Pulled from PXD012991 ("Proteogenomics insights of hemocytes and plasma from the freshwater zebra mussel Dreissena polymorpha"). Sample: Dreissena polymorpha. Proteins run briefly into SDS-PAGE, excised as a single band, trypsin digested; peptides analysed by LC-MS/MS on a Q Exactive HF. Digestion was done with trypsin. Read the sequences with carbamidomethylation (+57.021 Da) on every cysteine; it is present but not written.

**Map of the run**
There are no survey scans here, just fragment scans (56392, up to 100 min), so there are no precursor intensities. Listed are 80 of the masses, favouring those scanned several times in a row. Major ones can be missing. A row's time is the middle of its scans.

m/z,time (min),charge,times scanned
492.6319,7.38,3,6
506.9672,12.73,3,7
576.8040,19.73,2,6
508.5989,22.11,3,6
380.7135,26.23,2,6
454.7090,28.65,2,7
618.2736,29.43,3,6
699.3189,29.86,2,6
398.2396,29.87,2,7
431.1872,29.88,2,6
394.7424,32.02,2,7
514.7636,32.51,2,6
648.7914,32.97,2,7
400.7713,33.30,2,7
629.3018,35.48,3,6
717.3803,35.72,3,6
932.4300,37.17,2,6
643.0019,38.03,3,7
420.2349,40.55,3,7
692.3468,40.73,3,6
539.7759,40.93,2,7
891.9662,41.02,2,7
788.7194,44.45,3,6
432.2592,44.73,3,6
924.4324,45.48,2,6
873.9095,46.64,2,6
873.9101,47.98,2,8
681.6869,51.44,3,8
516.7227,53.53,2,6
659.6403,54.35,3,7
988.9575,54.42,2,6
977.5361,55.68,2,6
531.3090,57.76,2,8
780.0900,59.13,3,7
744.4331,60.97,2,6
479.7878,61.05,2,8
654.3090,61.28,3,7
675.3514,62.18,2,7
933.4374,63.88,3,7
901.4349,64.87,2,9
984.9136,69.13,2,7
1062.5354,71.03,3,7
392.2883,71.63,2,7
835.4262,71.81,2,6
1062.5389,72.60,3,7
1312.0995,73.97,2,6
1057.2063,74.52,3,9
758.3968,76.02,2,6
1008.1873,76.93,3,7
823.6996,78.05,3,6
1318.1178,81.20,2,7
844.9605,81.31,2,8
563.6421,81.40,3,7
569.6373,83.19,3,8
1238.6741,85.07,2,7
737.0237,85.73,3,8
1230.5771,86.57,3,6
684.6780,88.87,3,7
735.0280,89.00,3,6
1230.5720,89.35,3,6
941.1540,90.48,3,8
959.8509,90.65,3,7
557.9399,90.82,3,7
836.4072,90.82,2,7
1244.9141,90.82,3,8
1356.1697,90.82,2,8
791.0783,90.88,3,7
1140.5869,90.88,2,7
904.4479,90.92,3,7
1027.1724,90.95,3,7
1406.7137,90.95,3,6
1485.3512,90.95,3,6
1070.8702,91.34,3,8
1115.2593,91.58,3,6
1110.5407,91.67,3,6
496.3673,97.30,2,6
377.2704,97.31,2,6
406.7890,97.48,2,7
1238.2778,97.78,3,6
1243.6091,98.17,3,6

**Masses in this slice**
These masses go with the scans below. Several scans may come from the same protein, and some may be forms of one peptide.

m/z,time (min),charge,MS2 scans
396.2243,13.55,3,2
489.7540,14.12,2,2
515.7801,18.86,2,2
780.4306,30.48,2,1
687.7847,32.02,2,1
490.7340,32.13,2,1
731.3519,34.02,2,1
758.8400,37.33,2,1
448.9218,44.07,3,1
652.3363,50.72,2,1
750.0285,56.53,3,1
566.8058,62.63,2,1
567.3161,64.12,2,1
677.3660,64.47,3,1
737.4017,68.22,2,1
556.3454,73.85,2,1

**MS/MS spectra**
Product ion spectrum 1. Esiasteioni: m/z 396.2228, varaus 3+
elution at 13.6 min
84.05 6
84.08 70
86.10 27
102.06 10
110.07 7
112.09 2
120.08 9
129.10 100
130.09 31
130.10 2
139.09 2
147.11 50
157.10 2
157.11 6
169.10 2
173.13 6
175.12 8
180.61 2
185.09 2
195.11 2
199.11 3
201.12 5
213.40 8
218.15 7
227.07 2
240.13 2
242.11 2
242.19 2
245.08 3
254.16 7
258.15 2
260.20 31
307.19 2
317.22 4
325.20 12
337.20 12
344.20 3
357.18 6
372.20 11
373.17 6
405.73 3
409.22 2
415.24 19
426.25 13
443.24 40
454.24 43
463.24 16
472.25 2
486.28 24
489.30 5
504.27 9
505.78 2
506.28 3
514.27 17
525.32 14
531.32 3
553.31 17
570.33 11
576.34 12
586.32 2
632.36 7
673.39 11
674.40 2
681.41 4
Assignments:
147.11: y1 +K
218.15: y2 +A
317.22: y3 +V
489.30: y5 +TA
576.34: y6 +S
673.39: y7 +P
337.20: y7 2+
372.20: b4
443.24: b5 +A
514.27: b6 +A
129.10: y1-H2O
130.09: y1-NH3
201.12: y2-NH3
344.20: a4
415.24: a5
486.28: a6
240.13: int(AAP)
357.18: int(APST)
84.08: imm. K-NH3
112.09: imm. R-NH3
Plausible peptides:
1. RSGAAAPSTAVAK	99%

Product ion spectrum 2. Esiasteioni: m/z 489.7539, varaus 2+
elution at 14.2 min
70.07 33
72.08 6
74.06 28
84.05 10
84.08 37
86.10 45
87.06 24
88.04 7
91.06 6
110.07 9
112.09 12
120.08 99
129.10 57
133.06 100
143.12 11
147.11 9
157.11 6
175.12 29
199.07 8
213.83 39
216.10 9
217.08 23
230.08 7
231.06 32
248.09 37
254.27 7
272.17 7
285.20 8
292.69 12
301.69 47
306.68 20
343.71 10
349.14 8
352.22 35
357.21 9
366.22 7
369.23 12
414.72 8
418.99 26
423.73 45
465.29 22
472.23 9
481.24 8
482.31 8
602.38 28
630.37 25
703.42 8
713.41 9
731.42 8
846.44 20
Assignments:
133.06: y1 +N
248.09: y2 +D
349.14: y3 +T
285.20: b2 +RK
630.37: b5 +PTF
731.42: b6 +T
366.22: b6 2+
846.44: b7 +D
423.73: b7 2+
230.08: y2-H2O
231.06: y2-NH3
465.29: b4-H2O
306.68: b5-H2O 2+
713.41: b6-H2O
357.21: b6-H2O 2+
414.72: b7-H2O 2+
602.38: a5
481.24: prec-NH3 2+
199.07: int(TD-H2O)
217.08: int(TD)
70.07: imm. P
74.06: imm. T
84.08: imm. K-NH3
87.06: imm. N
88.04: imm. D
112.09: imm. R-NH3
120.08: imm. F
Plausible peptides:
1. RKPTFTDN	98%

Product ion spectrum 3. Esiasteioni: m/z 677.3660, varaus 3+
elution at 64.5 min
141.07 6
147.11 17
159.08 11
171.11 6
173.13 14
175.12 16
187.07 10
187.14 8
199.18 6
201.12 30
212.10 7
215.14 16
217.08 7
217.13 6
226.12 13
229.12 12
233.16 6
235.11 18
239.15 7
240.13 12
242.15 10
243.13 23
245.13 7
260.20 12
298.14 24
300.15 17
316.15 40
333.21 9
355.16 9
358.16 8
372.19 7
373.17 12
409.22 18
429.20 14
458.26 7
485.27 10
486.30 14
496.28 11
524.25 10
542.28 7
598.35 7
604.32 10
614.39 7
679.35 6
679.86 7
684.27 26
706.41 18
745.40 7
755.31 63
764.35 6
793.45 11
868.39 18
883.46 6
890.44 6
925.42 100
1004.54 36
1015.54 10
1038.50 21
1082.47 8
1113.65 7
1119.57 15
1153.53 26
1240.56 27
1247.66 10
Assignments:
147.11: y1 +K
333.21: y3 +SV
496.28: y4 +Y
706.41: y6 +PL
793.45: y7 +S
1004.54: y9 +PN
1119.57: y10 +D
1247.66: y11 +K
187.07: b2 +AD
300.15: b3 +L
429.20: b4 +E
542.28: b5 +I
679.35: y12-H2O 2+
679.86: y12-NH3 2+
159.08: a2
1015.54: prec 2+
358.16: int(DLE)
372.19: int(QKD)
485.27: int(LQKD)
Plausible peptides:
1. ADLEILQKDPNSPLYSVK	99%

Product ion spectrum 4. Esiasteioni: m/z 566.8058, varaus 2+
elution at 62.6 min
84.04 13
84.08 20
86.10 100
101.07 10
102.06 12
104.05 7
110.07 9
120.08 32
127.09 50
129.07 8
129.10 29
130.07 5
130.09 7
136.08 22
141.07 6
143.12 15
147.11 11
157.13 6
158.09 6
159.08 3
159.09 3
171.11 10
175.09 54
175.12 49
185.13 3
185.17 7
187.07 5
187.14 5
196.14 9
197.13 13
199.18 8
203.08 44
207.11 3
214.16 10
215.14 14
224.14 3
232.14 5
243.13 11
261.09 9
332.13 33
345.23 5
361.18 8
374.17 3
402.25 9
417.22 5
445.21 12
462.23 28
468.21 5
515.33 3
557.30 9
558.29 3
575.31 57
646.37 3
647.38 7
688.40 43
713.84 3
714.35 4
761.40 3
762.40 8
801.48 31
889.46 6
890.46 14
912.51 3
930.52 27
Assignments:
175.12: y1 +R
361.18: y3 +AD
462.23: y4 +T
575.31: y5 +L
688.40: y6 +I
801.48: y7 +L
930.52: y8 +E
203.08: b2 +AM
332.13: b3 +E
445.21: b4 +L
558.29: b5 +I
158.09: y1-NH3
557.30: y5-H2O
912.51: y8-H2O
175.09: a2
159.08: int(AD-CO)
187.07: int(AD)
187.14: int(LT-CO)
197.13: int(LT-H2O)
215.14: int(LT)
243.13: int(EL)
261.09: int(ME)
374.17: int(MEL)
84.04: imm. E-H2O
86.10: imm. L/I
102.06: imm. E
104.05: imm. M
Plausible peptides:
1. AMELILTADR	99%

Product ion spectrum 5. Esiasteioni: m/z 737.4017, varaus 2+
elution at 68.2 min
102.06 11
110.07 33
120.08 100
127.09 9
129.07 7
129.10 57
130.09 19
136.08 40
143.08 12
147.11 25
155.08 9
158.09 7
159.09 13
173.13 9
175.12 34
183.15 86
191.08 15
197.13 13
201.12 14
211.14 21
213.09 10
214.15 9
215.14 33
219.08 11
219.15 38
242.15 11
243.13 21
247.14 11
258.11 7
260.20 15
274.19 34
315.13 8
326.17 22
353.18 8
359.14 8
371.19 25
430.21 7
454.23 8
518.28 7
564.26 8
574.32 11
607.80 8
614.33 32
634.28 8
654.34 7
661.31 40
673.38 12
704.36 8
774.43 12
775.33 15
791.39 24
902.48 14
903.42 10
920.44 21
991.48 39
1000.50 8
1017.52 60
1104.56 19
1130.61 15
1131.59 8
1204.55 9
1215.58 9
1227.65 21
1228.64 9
Assignments:
147.11: y1 +K
260.20: y2 +I
574.32: y5 +NEA
673.38: y6 +V
774.43: y7 +T
902.48: y8 +Q
1017.52: y9 +D
1130.61: y10 +I
1227.65: y11 +P
614.33: y11 2+
247.14: b2 +VF
129.10: y1-H2O
130.09: y1-NH3
1000.50: y9-NH3
219.15: a2
315.13: int(NEA)
326.17: int(PID)
454.23: int(PIDQ)
102.06: imm. E
120.08: imm. F
Plausible peptides:
1. VFPIDQTVNEAIK	99%
Looks chimeric with: LEQLAESWEELK/2 at m/z 737.87, with b2 243.13, b3 371.19, y4 518.28, y5 704.36, y6 791.39, y7 920.44, y8 991.48, y9 1104.56

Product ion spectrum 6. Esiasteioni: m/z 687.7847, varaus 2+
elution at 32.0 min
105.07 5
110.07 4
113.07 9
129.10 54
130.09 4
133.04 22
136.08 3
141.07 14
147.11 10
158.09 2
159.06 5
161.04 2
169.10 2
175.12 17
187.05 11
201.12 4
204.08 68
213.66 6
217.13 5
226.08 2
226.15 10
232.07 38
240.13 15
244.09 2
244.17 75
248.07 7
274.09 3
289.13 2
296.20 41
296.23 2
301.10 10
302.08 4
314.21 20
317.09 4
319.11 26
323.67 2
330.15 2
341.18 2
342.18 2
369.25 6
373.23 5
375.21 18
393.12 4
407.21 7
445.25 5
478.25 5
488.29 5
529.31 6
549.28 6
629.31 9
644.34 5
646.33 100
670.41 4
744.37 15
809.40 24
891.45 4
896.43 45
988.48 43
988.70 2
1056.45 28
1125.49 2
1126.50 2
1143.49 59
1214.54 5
Assignments:
175.12: y1 +R
407.21: y3 +TM
478.25: y4 +A
549.28: y5 +A
646.33: y6 +P
323.67: y6 2+
809.40: y7 +Y
896.43: y8 +S
1056.45: y9 +C
1143.49: y10 +S
1214.54: y11 +A
232.07: b2 +CA
319.11: b3 +S
158.09: y1-NH3
289.13: y2-NH3
629.31: y6-NH3
1125.49: y10-H2O
301.10: b3-H2O
133.04: a1
204.08: a2
169.10: int(PA)
240.13: int(PAA)
248.07: int(SC)
341.18: int(PAAT)
136.08: imm. Y
Plausible peptides:
1. CASCSYPAATMR	99%

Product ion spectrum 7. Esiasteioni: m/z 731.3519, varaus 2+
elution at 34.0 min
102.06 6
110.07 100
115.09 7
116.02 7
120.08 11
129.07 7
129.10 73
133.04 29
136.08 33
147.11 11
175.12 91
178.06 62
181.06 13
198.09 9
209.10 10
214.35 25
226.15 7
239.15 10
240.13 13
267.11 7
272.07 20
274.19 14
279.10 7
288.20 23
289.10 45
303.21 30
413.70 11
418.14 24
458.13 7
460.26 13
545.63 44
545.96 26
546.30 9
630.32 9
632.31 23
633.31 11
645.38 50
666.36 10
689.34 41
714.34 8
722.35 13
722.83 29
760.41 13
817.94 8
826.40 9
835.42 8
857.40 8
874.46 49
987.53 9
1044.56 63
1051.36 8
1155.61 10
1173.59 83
Assignments:
175.12: y1 +R
274.19: y2 +V
460.26: y3 +W
645.38: y5 +GK
760.41: y6 +D
874.46: y7 +N
987.53: y8 +L
1044.56: y9 +G
1173.59: y10 +E
289.10: b2 +CQ
418.14: b3 +E
272.07: b2-NH3
458.13: b4-NH3
133.04: a1
722.35: prec-H2O 2+
722.83: prec-NH3 2+
102.06: imm. E
Plausible peptides:
1. CQEGLNDGKWVR	99%

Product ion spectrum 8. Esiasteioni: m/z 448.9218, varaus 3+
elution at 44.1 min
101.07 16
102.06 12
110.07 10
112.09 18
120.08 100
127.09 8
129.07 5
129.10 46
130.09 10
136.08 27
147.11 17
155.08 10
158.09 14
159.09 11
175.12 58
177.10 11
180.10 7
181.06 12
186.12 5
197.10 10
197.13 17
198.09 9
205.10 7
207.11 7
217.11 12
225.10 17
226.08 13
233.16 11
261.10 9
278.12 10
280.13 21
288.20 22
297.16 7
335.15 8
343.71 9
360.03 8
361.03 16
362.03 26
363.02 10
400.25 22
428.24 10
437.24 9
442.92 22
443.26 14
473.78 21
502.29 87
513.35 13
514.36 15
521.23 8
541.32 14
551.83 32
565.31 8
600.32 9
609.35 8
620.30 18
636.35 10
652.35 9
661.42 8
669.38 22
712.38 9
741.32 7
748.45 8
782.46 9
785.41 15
Assignments:
175.12: y1 +R
343.71: y5 2+
400.25: y6 2+ +I
473.78: y7 2+ +F
502.29: y8 2+ +G
551.83: y9 2+ +V
158.09: y1-NH3
428.24: y3-NH3
541.32: y4-NH3
669.38: y5-NH3
782.46: y6-NH3
225.10: b2-H2O
226.08: b2-NH3
101.07: a1
442.92: prec-H2O 3+
177.10: int(GF-CO)
205.10: int(GF)
112.09: imm. R-NH3
120.08: imm. F
Plausible peptides:
1. QNVGFIQLNRR	99%

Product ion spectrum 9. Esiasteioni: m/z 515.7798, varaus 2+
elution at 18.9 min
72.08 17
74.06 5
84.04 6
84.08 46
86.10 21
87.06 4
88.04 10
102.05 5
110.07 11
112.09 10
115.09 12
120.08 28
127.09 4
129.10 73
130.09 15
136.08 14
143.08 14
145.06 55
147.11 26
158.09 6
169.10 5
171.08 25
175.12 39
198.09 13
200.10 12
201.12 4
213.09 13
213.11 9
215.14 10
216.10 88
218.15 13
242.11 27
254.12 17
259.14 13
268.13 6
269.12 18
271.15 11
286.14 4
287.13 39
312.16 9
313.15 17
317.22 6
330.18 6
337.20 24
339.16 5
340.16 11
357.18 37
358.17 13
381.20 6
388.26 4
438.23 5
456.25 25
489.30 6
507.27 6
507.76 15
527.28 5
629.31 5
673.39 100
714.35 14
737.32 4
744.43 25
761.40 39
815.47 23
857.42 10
Against scan 1, the neutral mass is about 156.10 Da lighter. The peaks in common include scan 1's y1, y2, y3, y5, y7 and y7 2+. Shifted by that mass: scan 1's b4 to 216.10 (b3 here), b5 to 287.13 (b4 here), b6 to 358.17 (b5 here).
Assignments:
147.11: y1 +K
218.15: y2 +A
317.22: y3 +V
388.26: y4 +A
489.30: y5 +T
673.39: y7 +PS
337.20: y7 2+
744.43: y8 +A
815.47: y9 +A
145.06: b2 +SG
216.10: b3 +A
287.13: b4 +A
358.17: b5 +A
714.35: b9
129.10: y1-H2O
130.09: y1-NH3
201.12: y2-NH3
198.09: b3-H2O
269.12: b4-H2O
340.16: b5-H2O
259.14: a4
330.18: a5
115.09: int(AA-CO)
143.08: int(AA)
169.10: int(AP)
200.10: int(GAA)
268.13: int(PST-H2O)
286.14: int(PST)
357.18: int(APST)
456.25: int(PSTAV)
527.28: int(PSTAVA)
72.08: imm. V
74.06: imm. T
84.08: imm. K-NH3
Plausible peptides:
1. SGAAAPSTAVAK	99%

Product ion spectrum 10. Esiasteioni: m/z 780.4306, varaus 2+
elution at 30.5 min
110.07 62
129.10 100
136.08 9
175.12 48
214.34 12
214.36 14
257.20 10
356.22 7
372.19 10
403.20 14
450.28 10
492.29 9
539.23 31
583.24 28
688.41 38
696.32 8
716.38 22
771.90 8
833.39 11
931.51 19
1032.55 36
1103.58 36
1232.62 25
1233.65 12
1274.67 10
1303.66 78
Assignments:
175.12: y1 +R
492.29: y4 +FLG
688.41: y6 +PV
931.51: y8 +NE
1032.55: y9 +T
1103.58: y10 +A
1232.62: y11 +E
1303.66: y12 +A
716.38: y13 2+ +K
257.20: b2 +KK
Plausible peptides:
1. KKAEATNEPVFLGR	99%

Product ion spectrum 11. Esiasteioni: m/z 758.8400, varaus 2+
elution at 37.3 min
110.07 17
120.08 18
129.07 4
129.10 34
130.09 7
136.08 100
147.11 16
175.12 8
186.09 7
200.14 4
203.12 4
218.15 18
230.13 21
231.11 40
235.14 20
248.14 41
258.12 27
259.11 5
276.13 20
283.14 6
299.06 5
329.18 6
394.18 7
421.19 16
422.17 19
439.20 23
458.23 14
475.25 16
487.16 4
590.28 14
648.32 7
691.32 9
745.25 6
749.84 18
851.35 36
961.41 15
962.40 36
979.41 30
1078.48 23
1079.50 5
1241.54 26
Assignments:
147.11: y1 +K
218.15: y2 +A
475.25: y4 +QE
590.28: y5 +D
691.32: y6 +T
851.35: y7 +C
979.41: y8 +Q
1078.48: y9 +V
1241.54: y10 +Y
276.13: b2 +QF
439.20: b3 +Y
129.10: y1-H2O
130.09: y1-NH3
200.14: y2-H2O
329.18: y3-H2O
458.23: y4-NH3
961.41: y8-H2O
962.40: y8-NH3
258.12: b2-H2O
259.11: b2-NH3
421.19: b3-H2O
422.17: b3-NH3
648.32: b5-H2O
248.14: a2
749.84: prec-H2O 2+
120.08: imm. F
136.08: imm. Y
Plausible peptides:
1. QFYVQCTDQEAK	99%

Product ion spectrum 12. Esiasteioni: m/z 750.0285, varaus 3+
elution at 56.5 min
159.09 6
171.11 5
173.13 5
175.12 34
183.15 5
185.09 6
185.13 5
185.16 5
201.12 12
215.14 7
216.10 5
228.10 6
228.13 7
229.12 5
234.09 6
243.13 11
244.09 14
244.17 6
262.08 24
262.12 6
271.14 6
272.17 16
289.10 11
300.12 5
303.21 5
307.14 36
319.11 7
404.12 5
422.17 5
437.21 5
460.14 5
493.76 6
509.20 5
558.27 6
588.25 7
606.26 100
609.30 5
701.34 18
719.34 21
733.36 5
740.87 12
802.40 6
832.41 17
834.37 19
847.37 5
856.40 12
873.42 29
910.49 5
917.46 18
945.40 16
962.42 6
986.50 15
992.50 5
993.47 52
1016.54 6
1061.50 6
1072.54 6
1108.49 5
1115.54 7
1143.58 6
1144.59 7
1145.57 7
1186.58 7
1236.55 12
Assignments: none made
Plausible peptides: no peptide assigned

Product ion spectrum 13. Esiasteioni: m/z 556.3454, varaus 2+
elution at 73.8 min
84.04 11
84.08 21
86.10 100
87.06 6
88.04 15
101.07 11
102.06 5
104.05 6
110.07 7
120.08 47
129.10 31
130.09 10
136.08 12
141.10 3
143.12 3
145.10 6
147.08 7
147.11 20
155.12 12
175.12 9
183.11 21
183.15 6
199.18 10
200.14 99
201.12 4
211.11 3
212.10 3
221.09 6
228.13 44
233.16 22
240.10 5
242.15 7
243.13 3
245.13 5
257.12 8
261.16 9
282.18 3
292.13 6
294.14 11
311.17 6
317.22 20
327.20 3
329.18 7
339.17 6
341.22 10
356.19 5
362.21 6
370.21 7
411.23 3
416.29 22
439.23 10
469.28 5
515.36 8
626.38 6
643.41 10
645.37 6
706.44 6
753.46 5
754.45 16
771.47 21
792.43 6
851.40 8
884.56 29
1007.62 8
Assignments:
147.11: y1 +K
317.22: y3 +GL
416.29: y4 +V
515.36: y5 +V
643.41: y6 +Q
771.47: y7 +Q
884.56: y8 +L
228.13: b2 +NL
341.22: b3 +L
469.28: b4 +Q
129.10: y1-H2O
130.09: y1-NH3
754.45: y7-NH3
211.11: b2-NH3
87.06: a1
200.14: a2
242.15: int(LQ)
257.12: int(QQ)
327.20: int(QVV)
356.19: int(QQV)
370.21: int(LQQ)
84.04: imm. Q-NH3
84.08: imm. K-NH3
86.10: imm. L/I
101.07: imm. Q
Plausible peptides:
1. NLLQQVVGLK	99%

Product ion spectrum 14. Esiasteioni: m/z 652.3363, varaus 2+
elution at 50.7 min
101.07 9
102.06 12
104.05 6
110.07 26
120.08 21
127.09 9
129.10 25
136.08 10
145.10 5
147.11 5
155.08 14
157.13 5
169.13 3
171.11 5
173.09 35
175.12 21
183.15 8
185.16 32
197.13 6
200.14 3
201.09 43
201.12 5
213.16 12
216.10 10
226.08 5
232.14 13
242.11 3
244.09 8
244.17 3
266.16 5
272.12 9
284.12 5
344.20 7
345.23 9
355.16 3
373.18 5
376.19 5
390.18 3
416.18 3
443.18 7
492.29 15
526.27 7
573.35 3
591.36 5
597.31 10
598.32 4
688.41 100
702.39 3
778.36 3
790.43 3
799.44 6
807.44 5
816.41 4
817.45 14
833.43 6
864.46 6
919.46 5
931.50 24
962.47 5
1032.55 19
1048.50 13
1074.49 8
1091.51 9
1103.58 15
Relative to scan 10, this peptide measures about 256.19 Da lighter. Shared peaks include scan 10's y1, y4, y6, y8, y9 and y10.
Assignments:
175.12: y1 +R
232.14: y2 +G
345.23: y3 +L
492.29: y4 +F
591.36: y5 +V
688.41: y6 +P
817.45: y7 +E
931.50: y8 +N
1032.55: y9 +T
1103.58: y10 +A
201.09: b2 +AE
272.12: b3 +A
799.44: y7-H2O
355.16: b4-H2O
173.09: a2
169.13: int(PV-CO)
171.11: int(LG)
197.13: int(PV)
216.10: int(TN)
226.08: int(NE-H2O)
244.09: int(NE)
344.20: int(PVF)
416.18: int(EATN)
102.06: imm. E
120.08: imm. F
Plausible peptides:
1. AEATNEPVFLGR	99%

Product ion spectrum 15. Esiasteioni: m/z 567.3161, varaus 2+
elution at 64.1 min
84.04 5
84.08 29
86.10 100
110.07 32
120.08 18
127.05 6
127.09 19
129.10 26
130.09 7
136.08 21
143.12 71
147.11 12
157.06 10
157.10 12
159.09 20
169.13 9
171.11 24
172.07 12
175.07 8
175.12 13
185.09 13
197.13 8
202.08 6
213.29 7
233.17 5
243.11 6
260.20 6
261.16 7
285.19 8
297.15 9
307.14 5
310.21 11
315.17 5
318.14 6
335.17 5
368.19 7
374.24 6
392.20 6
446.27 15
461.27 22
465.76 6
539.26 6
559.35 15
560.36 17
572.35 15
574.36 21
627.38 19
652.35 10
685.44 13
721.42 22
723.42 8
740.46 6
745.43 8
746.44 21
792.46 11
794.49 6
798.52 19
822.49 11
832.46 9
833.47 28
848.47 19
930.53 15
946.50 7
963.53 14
Assignments:
147.11: y1 +K
260.20: y2 +I
374.24: y3 +N
461.27: y4 +S
574.36: y5 +L
721.42: y6 +F
792.46: y7 +A
963.53: y9 +GN
171.11: b2 +GL
129.10: y1-H2O
130.09: y1-NH3
946.50: y9-NH3
143.12: a2
243.11: int(GNA)
297.15: int(LSN-H2O)
315.17: int(LSN)
84.08: imm. K-NH3
86.10: imm. L/I
120.08: imm. F
Plausible peptides:
1. GLGNAFLSNIK	90%

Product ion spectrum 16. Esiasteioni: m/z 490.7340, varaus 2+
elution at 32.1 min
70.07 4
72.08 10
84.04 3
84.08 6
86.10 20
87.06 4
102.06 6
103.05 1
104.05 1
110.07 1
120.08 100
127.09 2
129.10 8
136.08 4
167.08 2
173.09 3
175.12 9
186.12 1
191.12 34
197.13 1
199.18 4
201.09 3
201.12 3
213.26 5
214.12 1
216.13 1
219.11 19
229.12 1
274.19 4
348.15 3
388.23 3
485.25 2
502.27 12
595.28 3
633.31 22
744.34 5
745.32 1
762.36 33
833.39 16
Assignments: none made
Plausible peptides: unassigned

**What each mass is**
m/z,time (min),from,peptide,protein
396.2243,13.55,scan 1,RSGAAAPSTAVAK,Ribosomal protein L37 (A0A9D3YDS1)
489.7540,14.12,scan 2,RKPTFTDN,"Enoyl-CoA hydratase, mitochondrial (A0A9D4B6D9)"
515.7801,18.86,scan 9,SGAAAPSTAVAK,Ribosomal protein L37 (A0A9D3YDS1)
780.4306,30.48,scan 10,KKAEATNEPVFLGR,Obg-like ATPase 1 (A0A9D4H1F8)
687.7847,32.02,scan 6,CASCSYPAATMR,Ribosomal protein L37 (A0A9D3YDS1)
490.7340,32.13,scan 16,unknown,-
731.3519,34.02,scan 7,CQEGLNDGKWVR,Obg-like ATPase 1 (A0A9D4H1F8)
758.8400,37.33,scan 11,QFYVQCTDQEAK,RNA helicase (A0A9D4H1T6)
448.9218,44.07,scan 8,QNVGFIQLNRR,"Enoyl-CoA hydratase, mitochondrial (A0A9D4B6D9)"
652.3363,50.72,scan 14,AEATNEPVFLGR,Obg-like ATPase 1 (A0A9D4H1F8)
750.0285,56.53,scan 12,unknown,-
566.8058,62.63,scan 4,AMELILTADR,"Enoyl-CoA hydratase, mitochondrial (A0A9D4B6D9)"
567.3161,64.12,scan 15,GLGNAFLSNIK,Obg-like ATPase 1 (A0A9D4H1F8)
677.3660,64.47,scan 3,ADLEILQKDPNSPLYSVK,RNA helicase (A0A9D4H1T6)
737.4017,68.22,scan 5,VFPIDQTVNEAIK,"Enoyl-CoA hydratase, mitochondrial (A0A9D4B6D9)"
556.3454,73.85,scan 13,NLLQQVVGLK,RNA helicase (A0A9D4H1T6)

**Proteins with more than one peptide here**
- Scans 1, 6 and 9: 3 peptides of Ribosomal protein L37 (DPMN_084408, A0A9D3YDS1). These scans cover residues 34-45 and 88-100 of its 100 residues.
- Scans 2, 4, 5 and 8: 4 peptides of Enoyl-CoA hydratase, mitochondrial (DPMN_190724, A0A9D4B6D9). These scans cover residues 17-27, 160-169, 184-196 and 255-262 of its 262 residues.
- Scans 3, 11 and 13: 3 peptides of RNA helicase (DPMN_128977, A0A9D4H1T6). These scans cover residues 15-24, 87-104 and 322-333 of its 493 residues.
- Scans 7, 10, 14 and 15: 4 peptides of Obg-like ATPase 1 (DPMN_128752, A0A9D4H1F8). These scans cover residues 5-18, 105-115 and 189-200 of its 398 residues.